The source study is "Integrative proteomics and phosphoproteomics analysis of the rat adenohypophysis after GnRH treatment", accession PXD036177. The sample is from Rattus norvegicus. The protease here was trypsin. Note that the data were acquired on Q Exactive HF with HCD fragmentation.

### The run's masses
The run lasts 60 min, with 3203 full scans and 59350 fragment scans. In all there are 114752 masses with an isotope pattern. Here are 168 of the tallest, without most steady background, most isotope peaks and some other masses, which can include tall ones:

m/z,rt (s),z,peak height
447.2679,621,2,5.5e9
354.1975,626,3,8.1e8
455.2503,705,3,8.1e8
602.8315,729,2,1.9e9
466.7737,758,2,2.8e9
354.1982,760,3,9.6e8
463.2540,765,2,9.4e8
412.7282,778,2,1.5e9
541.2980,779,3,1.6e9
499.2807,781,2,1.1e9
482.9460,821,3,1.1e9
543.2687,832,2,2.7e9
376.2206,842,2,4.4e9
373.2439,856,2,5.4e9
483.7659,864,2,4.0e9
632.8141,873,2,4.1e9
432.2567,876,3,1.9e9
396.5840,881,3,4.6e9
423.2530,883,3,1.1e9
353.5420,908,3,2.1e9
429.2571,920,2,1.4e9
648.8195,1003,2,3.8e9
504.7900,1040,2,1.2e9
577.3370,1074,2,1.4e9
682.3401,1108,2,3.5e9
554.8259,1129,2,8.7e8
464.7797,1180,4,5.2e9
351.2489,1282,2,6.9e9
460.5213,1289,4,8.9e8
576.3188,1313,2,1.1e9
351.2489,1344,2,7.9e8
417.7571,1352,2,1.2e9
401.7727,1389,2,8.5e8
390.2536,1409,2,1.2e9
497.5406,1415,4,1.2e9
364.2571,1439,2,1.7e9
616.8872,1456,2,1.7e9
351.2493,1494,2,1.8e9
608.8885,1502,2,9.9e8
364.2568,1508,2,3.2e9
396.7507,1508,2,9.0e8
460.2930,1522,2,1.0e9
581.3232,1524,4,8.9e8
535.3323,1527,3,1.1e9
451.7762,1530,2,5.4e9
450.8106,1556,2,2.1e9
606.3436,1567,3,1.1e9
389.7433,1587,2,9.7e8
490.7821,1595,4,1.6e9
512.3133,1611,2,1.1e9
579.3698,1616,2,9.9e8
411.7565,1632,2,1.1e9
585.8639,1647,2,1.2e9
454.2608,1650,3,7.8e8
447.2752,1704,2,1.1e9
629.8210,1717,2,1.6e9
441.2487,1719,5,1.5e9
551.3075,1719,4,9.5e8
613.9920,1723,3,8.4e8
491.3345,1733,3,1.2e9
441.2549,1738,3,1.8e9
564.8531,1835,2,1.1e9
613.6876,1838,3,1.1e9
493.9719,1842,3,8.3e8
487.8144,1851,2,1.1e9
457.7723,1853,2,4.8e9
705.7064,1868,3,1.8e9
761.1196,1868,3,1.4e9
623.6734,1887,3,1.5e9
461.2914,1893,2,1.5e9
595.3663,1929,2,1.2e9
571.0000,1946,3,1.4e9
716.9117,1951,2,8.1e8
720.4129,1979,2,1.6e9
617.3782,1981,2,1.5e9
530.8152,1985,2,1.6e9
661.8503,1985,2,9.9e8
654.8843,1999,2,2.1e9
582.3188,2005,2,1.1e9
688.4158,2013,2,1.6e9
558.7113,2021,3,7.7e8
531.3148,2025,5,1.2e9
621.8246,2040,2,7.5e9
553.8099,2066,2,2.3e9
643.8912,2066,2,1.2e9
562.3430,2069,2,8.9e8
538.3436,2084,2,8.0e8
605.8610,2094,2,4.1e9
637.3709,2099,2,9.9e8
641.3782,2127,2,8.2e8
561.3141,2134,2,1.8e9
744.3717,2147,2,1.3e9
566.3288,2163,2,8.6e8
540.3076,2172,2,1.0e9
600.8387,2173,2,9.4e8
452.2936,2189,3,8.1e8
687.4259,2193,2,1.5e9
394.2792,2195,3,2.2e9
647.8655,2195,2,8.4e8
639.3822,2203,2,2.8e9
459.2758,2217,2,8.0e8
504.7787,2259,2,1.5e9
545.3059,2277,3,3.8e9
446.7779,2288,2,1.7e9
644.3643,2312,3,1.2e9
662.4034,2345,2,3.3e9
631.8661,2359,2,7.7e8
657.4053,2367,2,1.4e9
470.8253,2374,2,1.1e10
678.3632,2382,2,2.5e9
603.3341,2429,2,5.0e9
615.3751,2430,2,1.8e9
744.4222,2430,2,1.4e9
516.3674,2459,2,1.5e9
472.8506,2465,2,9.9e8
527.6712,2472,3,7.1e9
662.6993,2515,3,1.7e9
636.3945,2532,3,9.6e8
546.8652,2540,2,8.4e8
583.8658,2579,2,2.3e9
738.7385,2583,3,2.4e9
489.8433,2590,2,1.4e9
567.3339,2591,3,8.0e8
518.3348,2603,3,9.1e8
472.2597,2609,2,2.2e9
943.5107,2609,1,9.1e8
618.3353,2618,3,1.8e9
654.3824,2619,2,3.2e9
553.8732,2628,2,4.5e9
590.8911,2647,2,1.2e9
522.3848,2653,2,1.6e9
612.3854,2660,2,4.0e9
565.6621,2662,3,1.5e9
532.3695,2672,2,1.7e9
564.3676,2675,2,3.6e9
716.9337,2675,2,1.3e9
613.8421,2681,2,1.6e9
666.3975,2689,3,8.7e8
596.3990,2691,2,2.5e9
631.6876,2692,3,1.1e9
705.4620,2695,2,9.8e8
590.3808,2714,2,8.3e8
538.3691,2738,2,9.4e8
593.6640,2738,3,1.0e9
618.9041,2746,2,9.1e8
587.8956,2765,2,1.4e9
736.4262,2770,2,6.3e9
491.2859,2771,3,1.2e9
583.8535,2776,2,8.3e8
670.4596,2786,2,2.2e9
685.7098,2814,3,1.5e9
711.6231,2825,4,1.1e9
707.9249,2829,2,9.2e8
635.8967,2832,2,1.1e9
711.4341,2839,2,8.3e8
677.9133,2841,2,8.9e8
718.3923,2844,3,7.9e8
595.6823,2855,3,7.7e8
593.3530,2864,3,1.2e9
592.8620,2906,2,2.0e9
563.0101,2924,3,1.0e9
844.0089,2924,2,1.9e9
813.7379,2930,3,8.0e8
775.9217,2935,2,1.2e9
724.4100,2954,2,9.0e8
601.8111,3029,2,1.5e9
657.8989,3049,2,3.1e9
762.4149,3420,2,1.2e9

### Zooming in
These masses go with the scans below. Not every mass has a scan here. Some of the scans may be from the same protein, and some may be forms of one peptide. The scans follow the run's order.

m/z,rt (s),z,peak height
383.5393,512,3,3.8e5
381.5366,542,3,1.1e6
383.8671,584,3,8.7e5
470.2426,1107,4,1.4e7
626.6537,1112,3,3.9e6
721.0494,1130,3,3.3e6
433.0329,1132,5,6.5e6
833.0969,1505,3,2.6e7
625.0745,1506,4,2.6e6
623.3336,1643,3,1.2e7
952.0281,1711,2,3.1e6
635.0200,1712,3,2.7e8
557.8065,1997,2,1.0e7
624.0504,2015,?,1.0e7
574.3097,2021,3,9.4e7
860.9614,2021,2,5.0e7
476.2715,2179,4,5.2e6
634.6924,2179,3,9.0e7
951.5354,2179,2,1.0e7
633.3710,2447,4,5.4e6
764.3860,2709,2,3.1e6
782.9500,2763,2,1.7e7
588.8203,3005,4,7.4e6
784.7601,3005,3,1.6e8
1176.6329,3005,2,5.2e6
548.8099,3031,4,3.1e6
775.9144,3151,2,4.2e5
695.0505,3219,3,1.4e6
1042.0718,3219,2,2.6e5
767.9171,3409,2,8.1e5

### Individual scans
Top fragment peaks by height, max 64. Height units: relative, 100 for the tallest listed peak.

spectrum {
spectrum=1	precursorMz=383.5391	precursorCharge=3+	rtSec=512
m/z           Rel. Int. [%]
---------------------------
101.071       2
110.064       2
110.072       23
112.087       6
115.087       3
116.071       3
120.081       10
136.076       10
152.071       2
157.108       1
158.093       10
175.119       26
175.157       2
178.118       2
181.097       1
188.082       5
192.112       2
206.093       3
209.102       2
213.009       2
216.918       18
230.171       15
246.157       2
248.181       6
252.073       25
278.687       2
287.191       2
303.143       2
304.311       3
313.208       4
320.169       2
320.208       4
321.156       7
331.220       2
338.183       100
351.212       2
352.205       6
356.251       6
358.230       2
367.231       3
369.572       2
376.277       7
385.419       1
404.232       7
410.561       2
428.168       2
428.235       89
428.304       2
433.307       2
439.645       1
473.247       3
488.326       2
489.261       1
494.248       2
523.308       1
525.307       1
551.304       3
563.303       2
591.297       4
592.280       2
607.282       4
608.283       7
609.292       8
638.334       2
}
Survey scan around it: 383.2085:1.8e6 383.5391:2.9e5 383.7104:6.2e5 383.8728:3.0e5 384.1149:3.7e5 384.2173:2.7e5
Identified fragments:
imm. Q 101.071
imm. H 110.072
imm. R-NH3 112.087
imm. F 120.081
y1-H2O 157.108
y1-NH3 158.093
y1 175.119
y3++ 192.112
tag ion 230.171
y2 246.157
b2 404.232
y4-NH3 494.248
a3 523.308
b3 551.304
b4 638.334
Best match: (tmt)-SSFSQHAR - 98%

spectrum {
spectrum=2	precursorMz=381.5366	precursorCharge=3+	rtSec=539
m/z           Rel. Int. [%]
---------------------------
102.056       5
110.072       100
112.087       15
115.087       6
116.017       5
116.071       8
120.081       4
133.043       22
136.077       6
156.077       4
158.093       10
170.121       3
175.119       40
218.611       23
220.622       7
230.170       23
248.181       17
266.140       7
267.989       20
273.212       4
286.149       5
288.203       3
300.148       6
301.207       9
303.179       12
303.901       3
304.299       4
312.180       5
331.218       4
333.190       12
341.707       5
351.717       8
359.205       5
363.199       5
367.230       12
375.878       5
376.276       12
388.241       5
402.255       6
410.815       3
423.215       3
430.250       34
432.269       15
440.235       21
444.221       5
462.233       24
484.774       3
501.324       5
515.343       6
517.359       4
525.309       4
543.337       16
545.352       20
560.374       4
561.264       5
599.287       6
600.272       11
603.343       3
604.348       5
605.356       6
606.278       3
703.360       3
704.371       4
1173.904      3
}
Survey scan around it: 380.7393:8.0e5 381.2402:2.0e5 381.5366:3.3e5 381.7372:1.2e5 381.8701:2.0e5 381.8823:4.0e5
Identified fragments:
imm. E 102.056
imm. H 110.072
imm. R-NH3 112.087
imm. C(cam) 133.043
y1-NH3 158.093
y1 175.119
y3++ 220.622
tag ion 230.170
a1 273.212
y2-NH3 286.149
b1 301.207
y2 303.179
a2 402.255
y3-NH3 423.215
b2 430.250
y3 440.235
a3 515.343
b3 543.337
y4 600.272
b4 703.360
Best match: (tmt)-AELC(cam)HQR - 99%
Another precursor seems to contribute: (tmt)-TTLHETGR/3 at m/z 381.88, with y3 333.190, b2 432.269, y4 462.233, b3 545.352, y5 599.287

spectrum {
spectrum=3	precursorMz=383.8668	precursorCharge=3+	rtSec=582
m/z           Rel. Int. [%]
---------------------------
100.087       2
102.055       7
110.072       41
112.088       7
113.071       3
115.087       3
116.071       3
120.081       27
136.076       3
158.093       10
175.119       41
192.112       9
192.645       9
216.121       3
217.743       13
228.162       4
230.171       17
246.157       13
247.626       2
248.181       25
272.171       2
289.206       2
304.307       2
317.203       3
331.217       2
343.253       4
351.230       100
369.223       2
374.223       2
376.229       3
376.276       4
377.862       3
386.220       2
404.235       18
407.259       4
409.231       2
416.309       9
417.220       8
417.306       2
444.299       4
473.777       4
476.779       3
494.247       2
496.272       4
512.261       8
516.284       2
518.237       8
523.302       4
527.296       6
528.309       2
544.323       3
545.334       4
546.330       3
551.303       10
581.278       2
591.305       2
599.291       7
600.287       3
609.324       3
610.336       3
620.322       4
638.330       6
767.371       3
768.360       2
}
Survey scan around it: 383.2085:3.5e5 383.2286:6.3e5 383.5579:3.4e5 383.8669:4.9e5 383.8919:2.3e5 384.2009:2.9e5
Relative to scan 1, the neutral mass is about 0.98 Da heavier. The peaks in common include scan 1's b2, b3, b4, y1, y2 and y3++.
Identified fragments:
imm. H 110.072
imm. R-NH3 112.088
imm. F 120.081
y1-NH3 158.093
y1 175.119
y3++ 192.112
tag ion 230.171
y2 246.157
a1 289.206
b1 317.203
p-H2O+++ 377.862
b2-H2O 386.220
b2 404.235
y4-H2O 494.247
y4 512.261
b3 551.303
y5-H2O 581.278
y5 599.291
b4-H2O 620.322
b4 638.330
Best match: (tmt)-SSFSQ(deam)HAR - 99%

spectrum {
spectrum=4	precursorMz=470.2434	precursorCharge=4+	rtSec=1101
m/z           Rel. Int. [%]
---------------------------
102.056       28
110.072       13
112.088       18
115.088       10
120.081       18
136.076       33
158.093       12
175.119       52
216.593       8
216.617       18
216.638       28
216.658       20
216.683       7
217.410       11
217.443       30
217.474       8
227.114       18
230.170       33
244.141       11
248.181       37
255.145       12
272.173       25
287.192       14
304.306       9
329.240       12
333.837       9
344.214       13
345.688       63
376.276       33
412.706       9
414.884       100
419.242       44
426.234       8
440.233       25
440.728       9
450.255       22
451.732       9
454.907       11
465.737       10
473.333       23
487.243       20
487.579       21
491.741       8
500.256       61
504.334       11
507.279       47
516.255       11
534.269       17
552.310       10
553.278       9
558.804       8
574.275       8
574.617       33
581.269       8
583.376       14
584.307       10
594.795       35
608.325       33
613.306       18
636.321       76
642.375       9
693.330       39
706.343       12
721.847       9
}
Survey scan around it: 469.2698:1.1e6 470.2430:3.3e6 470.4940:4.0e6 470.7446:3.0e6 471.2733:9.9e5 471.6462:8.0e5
Identified fragments:
imm. E 102.056
imm. R-NH3 112.088
imm. F 120.081
imm. Y 136.076
y1-NH3 158.093
y1 175.119
tag ion 230.170
int SR 244.141
y2-NH3 255.145
y2 272.173
b1 287.192
y8+++ 333.837
y5++ 345.688
y10+++ 414.884
y3 419.242
b6++ 440.233
b2 450.255
y7++ 451.732
p-H2O++++ 465.737
b11+++ 487.243
b11+++ 13C 487.579
y8-NH3++ 491.741
y8++ 500.256
b3 507.279
y4-H2O 516.255
y4 534.269
int PPDRD 581.269
b9++ 594.795
a4 608.325
y10-NH3++ 613.306
b4 636.321
y12-NH3++ 706.343
b11-NH3++ 721.847
Best match: (tmt)-GYGESRPPDRDFPR - 99%

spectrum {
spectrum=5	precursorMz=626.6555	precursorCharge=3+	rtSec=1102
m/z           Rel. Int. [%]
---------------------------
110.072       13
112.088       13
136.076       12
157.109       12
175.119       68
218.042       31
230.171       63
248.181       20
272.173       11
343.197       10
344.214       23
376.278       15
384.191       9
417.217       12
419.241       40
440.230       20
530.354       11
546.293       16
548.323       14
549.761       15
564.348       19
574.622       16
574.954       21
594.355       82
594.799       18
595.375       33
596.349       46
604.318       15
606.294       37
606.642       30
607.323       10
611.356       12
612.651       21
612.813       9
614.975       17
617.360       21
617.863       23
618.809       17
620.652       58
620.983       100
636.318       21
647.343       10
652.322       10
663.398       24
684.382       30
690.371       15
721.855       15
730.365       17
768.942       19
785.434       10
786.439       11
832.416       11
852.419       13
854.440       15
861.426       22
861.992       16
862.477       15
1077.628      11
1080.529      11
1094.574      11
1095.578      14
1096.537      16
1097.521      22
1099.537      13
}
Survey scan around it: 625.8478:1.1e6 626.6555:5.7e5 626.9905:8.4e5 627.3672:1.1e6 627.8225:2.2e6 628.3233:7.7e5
Same neutral mass as scan 4, in a different charge state and at about the same time. Recurring here: scan 4's b4, b6++, b9++, y1, y2 and y3.
Identified fragments:
imm. R-NH3 112.088
imm. Y 136.076
y1-H2O 157.109
y1 175.119
tag ion 230.171
y2 272.173
y3 419.241
b6++ 440.230
b9++ 594.799
y10-H2O++ 612.813
p-H2O+++ 620.652
p-NH3+++ 620.983
b4 636.318
y5 690.371
b11-NH3++ 721.855
b11++ 730.365
b13++ 852.419
Best match: (tmt)-GYGESRPPDRDFPR - 90%

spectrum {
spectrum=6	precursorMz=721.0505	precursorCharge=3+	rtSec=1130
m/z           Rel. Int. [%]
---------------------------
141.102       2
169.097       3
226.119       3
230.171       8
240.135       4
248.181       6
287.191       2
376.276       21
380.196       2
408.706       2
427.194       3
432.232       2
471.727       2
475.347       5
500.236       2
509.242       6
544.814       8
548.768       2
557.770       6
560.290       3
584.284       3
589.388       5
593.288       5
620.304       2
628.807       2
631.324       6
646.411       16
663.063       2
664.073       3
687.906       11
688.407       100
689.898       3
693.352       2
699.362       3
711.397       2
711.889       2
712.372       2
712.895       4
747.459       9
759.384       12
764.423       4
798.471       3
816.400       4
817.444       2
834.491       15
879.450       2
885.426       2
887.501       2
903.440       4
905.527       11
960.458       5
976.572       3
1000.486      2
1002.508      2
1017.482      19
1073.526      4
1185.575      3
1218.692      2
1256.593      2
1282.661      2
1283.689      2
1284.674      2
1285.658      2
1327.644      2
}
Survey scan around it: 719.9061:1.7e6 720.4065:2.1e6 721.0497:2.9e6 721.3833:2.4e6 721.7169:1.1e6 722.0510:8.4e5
Identified fragments:
int GPA 226.119
tag ion 230.171
int PAA 240.135
y1 376.276
b2 432.232
y2 475.347
b3 560.290
y3 589.388
b4 631.324
y4 646.411
y5 747.459
b5 759.384
b6 816.400
y6 834.491
b7-H2O 885.426
b7 903.440
y7 905.527
b8 960.458
y8 976.572
b9 1017.482
b11 1185.575
b13 1327.644
Best match: (tmt)-SDQAQGSGGPAAASTGNVK(tmt) - 99%

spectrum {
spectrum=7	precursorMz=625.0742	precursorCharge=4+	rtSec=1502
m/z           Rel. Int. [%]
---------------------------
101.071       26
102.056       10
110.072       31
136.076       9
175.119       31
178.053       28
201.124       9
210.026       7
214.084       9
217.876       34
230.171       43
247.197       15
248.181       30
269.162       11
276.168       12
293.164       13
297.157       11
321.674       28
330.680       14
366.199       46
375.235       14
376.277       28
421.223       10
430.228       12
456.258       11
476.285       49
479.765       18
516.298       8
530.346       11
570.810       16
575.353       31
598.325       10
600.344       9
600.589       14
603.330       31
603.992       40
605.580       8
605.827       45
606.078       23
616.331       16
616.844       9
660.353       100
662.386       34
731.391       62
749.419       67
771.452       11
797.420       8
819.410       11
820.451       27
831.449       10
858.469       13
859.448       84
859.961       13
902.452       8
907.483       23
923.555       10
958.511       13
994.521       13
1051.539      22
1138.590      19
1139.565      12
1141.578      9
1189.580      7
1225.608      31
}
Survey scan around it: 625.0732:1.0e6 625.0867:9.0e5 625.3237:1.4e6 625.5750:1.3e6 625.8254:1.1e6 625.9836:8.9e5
Identified fragments:
imm. Q 101.071
y1 175.119
int SI 201.124
tag ion 230.171
y2 276.168
y3 375.235
y4 476.285
b4 516.298
y5 575.353
b5 603.330
b6 660.353
y6 662.386
b7 731.391
y7 749.419
y8 820.451
a8 831.449
b8 859.448
y9 907.483
b9 958.511
y10 994.521
y11 1051.539
b12-H2O 1141.578
y13 1225.608
Best match: (tmt)-AASGSGAQVGGSISSGSSASSVTVTR - 99%

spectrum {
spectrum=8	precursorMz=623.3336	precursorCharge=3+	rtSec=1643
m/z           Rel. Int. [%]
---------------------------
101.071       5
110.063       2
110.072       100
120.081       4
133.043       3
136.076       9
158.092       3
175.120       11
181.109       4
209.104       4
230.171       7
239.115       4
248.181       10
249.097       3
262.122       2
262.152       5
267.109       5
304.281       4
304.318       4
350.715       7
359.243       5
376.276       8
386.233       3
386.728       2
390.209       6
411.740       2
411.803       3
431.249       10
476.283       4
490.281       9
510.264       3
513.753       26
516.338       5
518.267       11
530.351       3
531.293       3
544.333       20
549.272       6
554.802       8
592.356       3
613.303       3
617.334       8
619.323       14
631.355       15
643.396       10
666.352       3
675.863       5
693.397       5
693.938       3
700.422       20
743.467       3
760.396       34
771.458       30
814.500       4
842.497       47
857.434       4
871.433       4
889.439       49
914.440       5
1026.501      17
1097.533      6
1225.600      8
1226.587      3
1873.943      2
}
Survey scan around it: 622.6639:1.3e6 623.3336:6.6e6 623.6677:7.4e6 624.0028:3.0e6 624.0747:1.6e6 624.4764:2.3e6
Identified fragments:
imm. Q 101.071
imm. H 110.072
y1-NH3 158.092
y1 175.120
int AH-CO 181.109
int AH 209.104
tag ion 230.171
int HE-CO 239.115
int HE-H2O 249.097
y2 262.152
int HE 267.109
y3 390.209
b2 431.249
b8++ 490.281
y8++ 513.753
a3 516.338
y4 518.267
b3 544.333
y9++ 549.272
b9++ 554.802
y11++ 613.303
p-H2O+++ 617.334
b10++ 619.323
y5 631.355
b4 643.396
b11++ 675.863
b5 700.422
a6 743.467
y6 760.396
b6 771.458
a7 814.500
b7 842.497
y7-H2O 871.433
y7 889.439
y8 1026.501
y9 1097.533
y11 1225.600
Best match: (tmt)-SNLVGAAHEELQQSR - 99%

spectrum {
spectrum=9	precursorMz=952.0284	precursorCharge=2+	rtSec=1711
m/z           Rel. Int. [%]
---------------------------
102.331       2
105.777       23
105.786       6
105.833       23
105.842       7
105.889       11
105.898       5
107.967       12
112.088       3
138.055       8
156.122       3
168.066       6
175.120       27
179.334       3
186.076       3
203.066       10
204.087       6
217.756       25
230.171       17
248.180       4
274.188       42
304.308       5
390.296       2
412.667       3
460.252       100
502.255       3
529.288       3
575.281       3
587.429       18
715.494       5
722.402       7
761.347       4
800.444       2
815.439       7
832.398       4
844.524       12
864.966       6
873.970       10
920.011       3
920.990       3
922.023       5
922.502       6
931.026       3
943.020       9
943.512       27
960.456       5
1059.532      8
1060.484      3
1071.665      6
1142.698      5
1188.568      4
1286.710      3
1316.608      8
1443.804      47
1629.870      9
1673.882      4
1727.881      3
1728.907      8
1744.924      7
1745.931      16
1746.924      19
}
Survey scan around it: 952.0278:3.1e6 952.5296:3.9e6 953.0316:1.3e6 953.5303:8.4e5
Identified fragments:
imm. R-NH3 112.088
y1 175.120
tag ion 230.171
y2 274.188
y4 460.252
y5 575.281
b1 587.429
b2 715.494
b8++ 722.402
b10++ 815.439
y7 832.398
b3 844.524
b11++ 864.966
p-H2O++ 943.020
p-NH3++ 943.512
y8 960.456
y9 1059.532
b5 1071.665
b6 1142.698
y10 1188.568
b8 1443.804
b10 1629.870
Best match: (tmt)-K(tmt)QEVQAWDGEVR - 99%

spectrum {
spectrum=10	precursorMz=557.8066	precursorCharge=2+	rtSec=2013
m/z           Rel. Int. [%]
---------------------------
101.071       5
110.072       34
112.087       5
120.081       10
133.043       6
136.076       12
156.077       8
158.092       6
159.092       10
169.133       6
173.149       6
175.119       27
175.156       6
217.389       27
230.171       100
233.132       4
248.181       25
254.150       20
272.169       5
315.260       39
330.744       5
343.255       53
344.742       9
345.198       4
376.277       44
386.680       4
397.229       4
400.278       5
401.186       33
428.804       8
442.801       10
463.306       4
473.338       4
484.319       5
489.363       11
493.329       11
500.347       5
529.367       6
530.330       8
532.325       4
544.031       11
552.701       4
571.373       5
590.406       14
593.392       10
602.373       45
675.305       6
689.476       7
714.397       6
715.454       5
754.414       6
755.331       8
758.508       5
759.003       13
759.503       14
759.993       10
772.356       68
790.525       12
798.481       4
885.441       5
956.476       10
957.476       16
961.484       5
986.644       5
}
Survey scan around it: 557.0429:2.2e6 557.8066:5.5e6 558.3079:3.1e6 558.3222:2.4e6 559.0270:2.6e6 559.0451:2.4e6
Identified fragments:
imm. R-NH3 112.087
imm. C(cam) 133.043
y1-NH3 158.092
imm. W 159.092
y1 175.119
tag ion 230.171
a1 315.260
b1 343.255
y6++ 386.680
y5 675.305
b5 754.414
y6-NH3 755.331
y6 772.356
Best match: (tmt)-IPPC(cam)GWR - 85%
Another precursor seems to contribute: (tmt)-K(tmt)TPVTVTLK(tmt)/3 at m/z 558.71, with y1 376.277, y2 489.363, y3 590.406, y4 689.476, y5 790.525, y7 986.644

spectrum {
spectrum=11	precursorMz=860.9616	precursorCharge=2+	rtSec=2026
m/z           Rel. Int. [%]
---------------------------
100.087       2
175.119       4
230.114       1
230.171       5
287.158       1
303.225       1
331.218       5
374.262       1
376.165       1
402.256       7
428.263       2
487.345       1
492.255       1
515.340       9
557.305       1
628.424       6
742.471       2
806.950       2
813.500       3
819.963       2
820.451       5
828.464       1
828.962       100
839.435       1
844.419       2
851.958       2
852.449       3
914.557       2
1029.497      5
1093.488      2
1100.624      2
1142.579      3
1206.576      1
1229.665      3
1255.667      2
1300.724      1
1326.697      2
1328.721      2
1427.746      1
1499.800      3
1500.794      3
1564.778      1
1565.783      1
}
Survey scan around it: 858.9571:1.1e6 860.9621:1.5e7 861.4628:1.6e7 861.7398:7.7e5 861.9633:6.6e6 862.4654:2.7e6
Identified fragments:
y1 175.119
int ATG 230.114
tag ion 230.171
a1 303.225
b1 331.218
a2 374.262
y3-NH3 376.165
b2 402.256
y4-CH4SO 428.263
a3 487.345
y4 492.255
b3 515.340
y5-CH4SO 557.305
b4 628.424
b5 742.471
b6 813.500
p-CH4SO++ 828.962
y8-CH4SO 844.419
p-H2O++ 851.958
p-NH3++ 852.449
b7 914.557
y10-CH4SO 1029.497
y10 1093.488
b9 1100.624
y11-CH4SO 1142.579
y11 1206.576
b10 1229.665
y12-CH4SO 1255.667
y13-CH4SO 1326.697
b11 1328.721
Best match: (tmt)-TALINATGEEVAM(ox)R - 99%

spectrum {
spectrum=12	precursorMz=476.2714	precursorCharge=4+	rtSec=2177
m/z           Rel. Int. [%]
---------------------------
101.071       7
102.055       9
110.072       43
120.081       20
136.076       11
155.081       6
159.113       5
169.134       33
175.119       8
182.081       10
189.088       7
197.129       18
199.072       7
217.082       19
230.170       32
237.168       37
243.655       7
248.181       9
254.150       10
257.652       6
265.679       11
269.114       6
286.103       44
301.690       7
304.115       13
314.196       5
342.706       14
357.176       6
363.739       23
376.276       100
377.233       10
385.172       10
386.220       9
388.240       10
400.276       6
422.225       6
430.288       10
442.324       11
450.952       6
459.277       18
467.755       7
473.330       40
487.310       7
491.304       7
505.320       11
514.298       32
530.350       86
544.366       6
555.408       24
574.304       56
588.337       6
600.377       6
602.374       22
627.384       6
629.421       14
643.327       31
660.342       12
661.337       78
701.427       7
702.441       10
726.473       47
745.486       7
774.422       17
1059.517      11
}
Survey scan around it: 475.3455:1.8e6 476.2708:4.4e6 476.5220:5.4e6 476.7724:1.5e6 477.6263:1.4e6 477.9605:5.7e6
Identified fragments:
imm. E 102.055
int GP 155.081
int VP-CO 169.134
int SE-CO 189.088
int VP 197.129
int SE-H2O 199.072
int SE 217.082
tag ion 230.170
y2++ 237.168
int PVG 254.150
y3++ 265.679
int SES-H2O 286.103
int SES 304.115
y5++ 363.739
y1 376.276
b2 388.240
b3 459.277
y2 473.330
y3 530.350
b4 574.304
y4 629.421
b5-H2O 643.327
b5 661.337
y5 726.473
b6 774.422
b9-H2O 1059.517
Best match: (tmt)-SAADSISESVPVGPK(tmt) - 99%

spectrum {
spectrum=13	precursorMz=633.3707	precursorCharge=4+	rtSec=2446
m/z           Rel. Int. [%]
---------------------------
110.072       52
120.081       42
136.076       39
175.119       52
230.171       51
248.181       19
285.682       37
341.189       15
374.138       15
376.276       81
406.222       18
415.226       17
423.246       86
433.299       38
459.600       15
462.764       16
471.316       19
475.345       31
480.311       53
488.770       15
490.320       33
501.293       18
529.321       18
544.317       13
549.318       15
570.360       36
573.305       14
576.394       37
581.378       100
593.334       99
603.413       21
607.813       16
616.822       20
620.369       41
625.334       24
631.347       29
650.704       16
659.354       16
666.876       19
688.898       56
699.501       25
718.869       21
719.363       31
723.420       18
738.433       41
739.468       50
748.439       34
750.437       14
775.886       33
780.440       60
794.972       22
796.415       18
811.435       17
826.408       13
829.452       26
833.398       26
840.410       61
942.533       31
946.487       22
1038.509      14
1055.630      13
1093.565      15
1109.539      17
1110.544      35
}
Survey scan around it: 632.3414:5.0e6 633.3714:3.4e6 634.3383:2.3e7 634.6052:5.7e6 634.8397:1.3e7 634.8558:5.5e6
Identified fragments:
imm. H 110.072
y1 175.119
tag ion 230.171
y10+++ 459.600
b2 471.316
y5 581.378
y9++ 620.369
b3 631.347
b13+++ 650.704
y10++ 688.898
y11++ 738.433
y12++ 794.972
b5-H2O 811.435
b5 829.452
b6 942.533
b7 1055.630
Best match: (tmt)-IQC(cam)PTLIVHGEK(tmt)DPLVPR - 99%

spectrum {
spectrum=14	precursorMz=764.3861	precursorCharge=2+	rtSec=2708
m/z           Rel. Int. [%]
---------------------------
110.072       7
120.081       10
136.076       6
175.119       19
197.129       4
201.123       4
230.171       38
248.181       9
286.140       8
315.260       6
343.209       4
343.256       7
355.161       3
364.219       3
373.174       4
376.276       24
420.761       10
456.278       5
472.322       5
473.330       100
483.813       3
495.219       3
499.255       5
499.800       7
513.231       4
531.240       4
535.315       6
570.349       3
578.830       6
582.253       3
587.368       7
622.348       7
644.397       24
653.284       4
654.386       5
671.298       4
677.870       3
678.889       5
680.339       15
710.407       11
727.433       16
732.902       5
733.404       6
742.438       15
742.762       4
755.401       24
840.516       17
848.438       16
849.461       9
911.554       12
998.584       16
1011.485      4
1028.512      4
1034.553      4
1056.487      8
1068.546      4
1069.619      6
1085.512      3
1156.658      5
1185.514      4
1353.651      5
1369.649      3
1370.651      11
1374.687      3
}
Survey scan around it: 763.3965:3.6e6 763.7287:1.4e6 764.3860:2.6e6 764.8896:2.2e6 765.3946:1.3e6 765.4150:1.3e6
Identified fragments:
imm. F 120.081
y1 175.119
tag ion 230.171
a1 315.260
b1 343.256
y6 680.339
b4 733.404
b5 848.438
b7 1034.553
y9 1056.487
y10 1185.514
b10 1353.651
Best match: (tmt)-IENFDVSFGDR - 99%

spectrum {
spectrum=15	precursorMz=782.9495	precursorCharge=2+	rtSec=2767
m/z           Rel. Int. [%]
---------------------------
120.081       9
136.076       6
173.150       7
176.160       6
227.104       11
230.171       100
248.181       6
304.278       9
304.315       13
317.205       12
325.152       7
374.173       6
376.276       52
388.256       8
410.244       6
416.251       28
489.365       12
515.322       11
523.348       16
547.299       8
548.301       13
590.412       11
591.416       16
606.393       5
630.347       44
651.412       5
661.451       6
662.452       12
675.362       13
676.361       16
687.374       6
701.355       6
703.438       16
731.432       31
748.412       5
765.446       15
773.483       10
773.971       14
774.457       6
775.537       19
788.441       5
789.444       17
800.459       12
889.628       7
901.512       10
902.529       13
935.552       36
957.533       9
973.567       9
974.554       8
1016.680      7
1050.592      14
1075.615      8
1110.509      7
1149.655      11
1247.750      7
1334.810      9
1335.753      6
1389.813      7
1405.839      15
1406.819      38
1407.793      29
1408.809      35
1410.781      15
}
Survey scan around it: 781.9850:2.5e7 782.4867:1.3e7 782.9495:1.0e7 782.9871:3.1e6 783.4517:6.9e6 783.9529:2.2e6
Identified fragments:
imm. F 120.081
tag ion 230.171
y1 376.276
a1 388.256
b1 416.251
b2 515.322
y2 523.348
b3 630.347
y3 651.412
b4 687.374
y4-NH3 748.412
y4 765.446
b5 800.459
y6 935.552
y7 1050.592
y8 1149.655
Best match: (tmt)-WVDGINQFK(tmt) - 99%
Another precursor seems to contribute: (tmt)-STEQILATLK(tmt)/2 at m/z 781.48, with y2 489.365, b3 547.299, y3 590.412, y4 661.451, b5 788.441

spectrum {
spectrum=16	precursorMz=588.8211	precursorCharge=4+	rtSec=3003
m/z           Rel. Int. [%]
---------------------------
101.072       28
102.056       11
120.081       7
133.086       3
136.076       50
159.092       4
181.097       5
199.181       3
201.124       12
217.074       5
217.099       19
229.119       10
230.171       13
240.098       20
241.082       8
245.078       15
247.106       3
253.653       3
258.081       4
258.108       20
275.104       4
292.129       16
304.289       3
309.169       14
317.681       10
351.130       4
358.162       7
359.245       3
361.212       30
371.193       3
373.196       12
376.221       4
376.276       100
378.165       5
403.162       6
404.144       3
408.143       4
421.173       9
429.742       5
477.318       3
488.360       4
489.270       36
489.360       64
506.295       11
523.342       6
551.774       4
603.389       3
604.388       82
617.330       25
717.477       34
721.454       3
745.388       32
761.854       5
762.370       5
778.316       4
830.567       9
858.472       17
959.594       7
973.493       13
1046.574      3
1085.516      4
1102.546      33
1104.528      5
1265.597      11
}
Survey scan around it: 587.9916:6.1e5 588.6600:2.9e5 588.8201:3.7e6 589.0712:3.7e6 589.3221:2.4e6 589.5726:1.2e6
Identified fragments:
imm. Q 101.072
imm. E 102.056
imm. Y 136.076
int LD-CO 201.124
int LD 229.119
tag ion 230.171
int QE-H2O 240.098
int DE 245.078
int QE 258.108
int YQ 292.129
int LDE 358.162
b1 361.212
int QEL 371.193
y1 376.276
int EYQ-H2O 403.162
int DEY 408.143
int EYQ 421.173
b2 489.270
y2 489.360
y3 604.388
b3 617.330
y4 717.477
b4 745.388
b5 858.472
y6 959.594
b6 973.493
b7-NH3 1085.516
b7 1102.546
b8 1265.597
Best match: (tmt)-MQQQLDEYQELLDIK(tmt) - 99%

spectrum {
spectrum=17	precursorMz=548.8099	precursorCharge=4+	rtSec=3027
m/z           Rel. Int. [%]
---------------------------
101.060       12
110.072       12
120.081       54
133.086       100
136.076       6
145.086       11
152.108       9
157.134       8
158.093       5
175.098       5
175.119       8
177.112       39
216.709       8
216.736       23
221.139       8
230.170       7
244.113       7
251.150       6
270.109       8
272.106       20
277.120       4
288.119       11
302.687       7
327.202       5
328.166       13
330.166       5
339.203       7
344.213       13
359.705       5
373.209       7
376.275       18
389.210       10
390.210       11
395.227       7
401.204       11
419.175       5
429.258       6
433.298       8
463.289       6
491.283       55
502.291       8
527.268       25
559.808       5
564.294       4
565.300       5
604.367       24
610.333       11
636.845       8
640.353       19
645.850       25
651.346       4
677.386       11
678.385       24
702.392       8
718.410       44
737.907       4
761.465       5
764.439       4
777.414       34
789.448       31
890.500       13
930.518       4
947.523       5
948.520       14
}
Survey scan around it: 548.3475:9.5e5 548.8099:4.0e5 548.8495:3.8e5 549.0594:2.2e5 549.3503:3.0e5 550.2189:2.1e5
Identified fragments:
imm. H 110.072
imm. F 120.081
y1-NH3 158.093
y1 175.119
tag ion 230.170
int IH 251.150
int ATD-H2O 270.109
int ATD 288.119
int TDI 330.166
b1 344.213
y6++ 389.210
y3 390.210
int IATD 401.204
a2 463.289
b2 491.283
y8++ 502.291
y4 527.268
y9++ 559.808
b3 604.367
y10++ 610.333
y11-H2O++ 636.845
y5 640.353
y11++ 645.850
y12++ 702.392
b4 718.410
y13++ 737.907
y6 777.414
b5 789.448
y7 890.500
Best match: (tmt)-NFLNAIATDIIHLHSQR - 99%

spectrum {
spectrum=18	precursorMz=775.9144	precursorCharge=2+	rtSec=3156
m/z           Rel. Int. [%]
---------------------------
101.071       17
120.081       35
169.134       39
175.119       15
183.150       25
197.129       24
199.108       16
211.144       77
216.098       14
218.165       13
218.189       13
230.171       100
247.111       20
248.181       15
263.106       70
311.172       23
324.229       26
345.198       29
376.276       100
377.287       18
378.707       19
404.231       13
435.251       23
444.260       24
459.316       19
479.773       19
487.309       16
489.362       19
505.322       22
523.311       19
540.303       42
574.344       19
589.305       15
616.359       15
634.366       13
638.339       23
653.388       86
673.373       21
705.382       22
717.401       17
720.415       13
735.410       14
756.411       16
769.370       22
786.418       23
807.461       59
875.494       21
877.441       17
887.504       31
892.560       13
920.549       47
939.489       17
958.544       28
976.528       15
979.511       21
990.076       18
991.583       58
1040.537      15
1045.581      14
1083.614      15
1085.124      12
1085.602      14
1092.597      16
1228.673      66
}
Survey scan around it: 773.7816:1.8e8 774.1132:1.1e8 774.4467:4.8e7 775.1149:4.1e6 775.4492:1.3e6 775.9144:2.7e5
Identified fragments:
imm. Q 101.071
y2-CH4SO 199.108
tag ion 230.171
y2 263.106
b4 720.415
b6 979.511
b7 1092.597
Best match: (tmt)-VDYIMQLPVPM(ox) - 35%; else (tmt)-VDYIMQLPVP(ox)M - 20%
Localization is not certain.

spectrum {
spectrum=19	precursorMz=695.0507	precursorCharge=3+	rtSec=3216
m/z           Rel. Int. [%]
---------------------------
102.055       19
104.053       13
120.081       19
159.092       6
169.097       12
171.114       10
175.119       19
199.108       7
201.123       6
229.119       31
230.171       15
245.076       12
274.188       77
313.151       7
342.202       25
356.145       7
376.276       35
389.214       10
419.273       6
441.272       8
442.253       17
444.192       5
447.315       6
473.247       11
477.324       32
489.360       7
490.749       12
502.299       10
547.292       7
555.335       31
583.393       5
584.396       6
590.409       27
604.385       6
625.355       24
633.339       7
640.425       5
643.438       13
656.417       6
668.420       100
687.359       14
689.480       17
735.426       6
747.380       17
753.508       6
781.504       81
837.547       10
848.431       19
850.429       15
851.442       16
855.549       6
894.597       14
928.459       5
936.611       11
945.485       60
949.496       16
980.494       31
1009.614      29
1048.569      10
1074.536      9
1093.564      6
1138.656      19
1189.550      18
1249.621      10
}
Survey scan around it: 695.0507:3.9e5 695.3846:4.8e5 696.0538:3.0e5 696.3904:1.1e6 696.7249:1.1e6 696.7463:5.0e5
Identified fragments:
imm. E 102.055
imm. M 104.053
int PT-CO 171.114
y1 175.119
int PT 199.108
int DL-CO 201.123
int DL 229.119
tag ion 230.171
int DE 245.076
y2 274.188
int PTN 313.151
int DLL 342.202
y3 389.214
b2 442.253
int PTNM 444.192
y8++ 473.247
y4 502.299
b3 555.335
y5 633.339
a4 640.425
b4 668.420
y6 747.380
a5 753.508
b5 781.504
y7 848.431
b6 894.597
y8-NH3 928.459
y8 945.485
b7 1009.614
y9 1074.536
b8 1138.656
y10 1189.550
Best match: (tmt)-PDLLLLDEPTNMLDVR - 99%

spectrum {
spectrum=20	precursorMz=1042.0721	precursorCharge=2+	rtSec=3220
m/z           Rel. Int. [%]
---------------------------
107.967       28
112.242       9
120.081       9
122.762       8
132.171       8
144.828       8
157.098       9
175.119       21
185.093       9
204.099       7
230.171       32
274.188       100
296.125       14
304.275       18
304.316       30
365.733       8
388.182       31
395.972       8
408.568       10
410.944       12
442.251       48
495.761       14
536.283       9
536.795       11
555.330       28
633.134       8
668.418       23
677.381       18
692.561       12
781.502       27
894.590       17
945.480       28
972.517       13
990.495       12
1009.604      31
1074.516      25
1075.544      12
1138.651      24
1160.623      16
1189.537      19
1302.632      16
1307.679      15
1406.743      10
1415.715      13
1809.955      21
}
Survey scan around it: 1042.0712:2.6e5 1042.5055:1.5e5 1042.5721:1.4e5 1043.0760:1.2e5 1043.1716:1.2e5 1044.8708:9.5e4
Same neutral mass as scan 19, in a different charge state and at about the same time. Recurring here: scan 19's b6, b7, b8, y1, y2, y8, y9 and y10.
Identified fragments:
y1 175.119
tag ion 230.171
y2 274.188
b2 442.251
b3 555.330
b4 668.418
b5 781.502
b6 894.590
y8 945.480
b7 1009.604
y9 1074.516
b8 1138.651
y10 1189.537
y11 1302.632
y12 1415.715
b14 1809.955
Best match: (tmt)-PDLLLLDEPTNMLDVR - 99%

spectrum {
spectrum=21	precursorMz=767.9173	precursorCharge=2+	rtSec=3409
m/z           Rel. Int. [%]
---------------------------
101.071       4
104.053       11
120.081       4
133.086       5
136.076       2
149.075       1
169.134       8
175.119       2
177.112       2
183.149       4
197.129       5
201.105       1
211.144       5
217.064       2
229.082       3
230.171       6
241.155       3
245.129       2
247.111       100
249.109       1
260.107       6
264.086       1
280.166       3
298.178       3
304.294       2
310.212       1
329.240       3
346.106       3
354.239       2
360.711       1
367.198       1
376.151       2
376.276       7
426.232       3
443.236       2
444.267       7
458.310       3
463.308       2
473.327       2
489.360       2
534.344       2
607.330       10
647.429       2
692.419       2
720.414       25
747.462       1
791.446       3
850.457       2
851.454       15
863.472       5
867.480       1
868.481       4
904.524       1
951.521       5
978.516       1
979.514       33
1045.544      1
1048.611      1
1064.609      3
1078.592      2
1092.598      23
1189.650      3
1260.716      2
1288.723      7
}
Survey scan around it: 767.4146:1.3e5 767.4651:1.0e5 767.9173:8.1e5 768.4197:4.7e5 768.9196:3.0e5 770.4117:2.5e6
Identified fragments:
imm. Q 101.071
imm. M 104.053
imm. Y 136.076
int PV-CO 169.134
int LP-CO 183.149
int PV 197.129
int LP 211.144
tag ion 230.171
y2 247.111
int MQ 260.107
int LPV 310.212
b1 329.240
y4 443.236
b2 444.267
b3 607.330
a4 692.419
b4 720.414
b5 851.454
a6 951.521
b6 979.514
a7 1064.609
b7 1092.598
b8 1189.650
b9 1288.723
Best match: (tmt)-VDYIMQLPVPM - 99%

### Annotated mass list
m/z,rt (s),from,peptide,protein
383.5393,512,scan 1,(tmt)-SSFSQHAR,Lmna
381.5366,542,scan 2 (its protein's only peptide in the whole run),(tmt)-AELC(cam)HQR,Arhgap22 (rests on one peptide)
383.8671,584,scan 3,(tmt)-SSFSQ(deam)HAR,Lmna
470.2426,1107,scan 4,(tmt)-GYGESRPPDRDFPR,Bphl
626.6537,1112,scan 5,(tmt)-GYGESRPPDRDFPR,Bphl
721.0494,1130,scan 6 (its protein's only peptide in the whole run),(tmt)-SDQAQGSGGPAAASTGNVK(tmt),Similar to regulatory factor X-associated protein (A6JVD9) (rests on one peptide)
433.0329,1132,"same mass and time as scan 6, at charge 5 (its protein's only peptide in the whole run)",(tmt)-SDQAQGSGGPAAASTGNVK(tmt),Similar to regulatory factor X-associated protein (A6JVD9) (rests on one peptide)
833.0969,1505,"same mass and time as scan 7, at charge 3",(tmt)-AASGSGAQVGGSISSGSSASSVTVTR,Lmna
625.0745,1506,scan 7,(tmt)-AASGSGAQVGGSISSGSSASSVTVTR,Lmna
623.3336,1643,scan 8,(tmt)-SNLVGAAHEELQQSR,Lmna
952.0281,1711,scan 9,(tmt)-K(tmt)QEVQAWDGEVR,Usp5
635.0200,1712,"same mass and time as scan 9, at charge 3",(tmt)-K(tmt)QEVQAWDGEVR,Usp5
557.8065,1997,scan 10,(tmt)-IPPC(cam)GWR,Usp5
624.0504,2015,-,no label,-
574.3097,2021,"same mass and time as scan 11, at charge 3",(tmt)-TALINATGEEVAM(ox)R,Lmna
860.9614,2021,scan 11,(tmt)-TALINATGEEVAM(ox)R,Lmna
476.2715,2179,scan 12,(tmt)-SAADSISESVPVGPK(tmt),Usp5
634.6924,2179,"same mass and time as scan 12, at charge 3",(tmt)-SAADSISESVPVGPK(tmt),Usp5
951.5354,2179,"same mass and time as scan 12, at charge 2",(tmt)-SAADSISESVPVGPK(tmt),Usp5
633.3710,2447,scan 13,(tmt)-IQC(cam)PTLIVHGEK(tmt)DPLVPR,Bphl
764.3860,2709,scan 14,(tmt)-IENFDVSFGDR,Abcf3
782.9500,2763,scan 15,(tmt)-WVDGINQFK(tmt),Bphl
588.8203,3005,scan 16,(tmt)-MQQQLDEYQELLDIK(tmt),Lmna
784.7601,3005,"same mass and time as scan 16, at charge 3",(tmt)-MQQQLDEYQELLDIK(tmt),Lmna
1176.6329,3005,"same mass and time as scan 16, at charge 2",(tmt)-MQQQLDEYQELLDIK(tmt),Lmna
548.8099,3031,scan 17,(tmt)-NFLNAIATDIIHLHSQR,Abcf3
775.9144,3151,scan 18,(tmt)-VDYIMQLPVPM(ox) (only a guess),"Usp5, if the peptide is right"
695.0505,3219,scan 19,(tmt)-PDLLLLDEPTNMLDVR,Abcf3
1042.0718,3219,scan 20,(tmt)-PDLLLLDEPTNMLDVR,Abcf3
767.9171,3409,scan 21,(tmt)-VDYIMQLPVPM,Usp5

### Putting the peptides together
- Scans 1, 3, 7, 8, 11 and 16: 5 peptides of Prelamin-A/C (Lmna, P48679). These scans cover residues 282-296, 352-366, 428-435, 528-541 and 600-625 of its 665 residues.
- Scans 4, 5, 13 and 15: 3 peptides of Biphenyl hydrolase like (Bphl, F7FBS0). These scans cover residues 98-111, 209-217 and 232-249 of its 302 residues.
- Scans 9, 10, 12 and 21: 4 peptides of Ubiquitin carboxyl-terminal hydrolase (Usp5, A6ILL7). These scans cover residues 163-174, 192-198, 483-493 and 779-793 of its 858 residues. Scan 18 may belong here too.
- Scans 14, 17, 19 and 20: 3 peptides of ATP-binding cassette sub-family F member 3 (Abcf3, Q66H39). These scans cover residues 180-190, 346-361 and 385-401 of its 709 residues.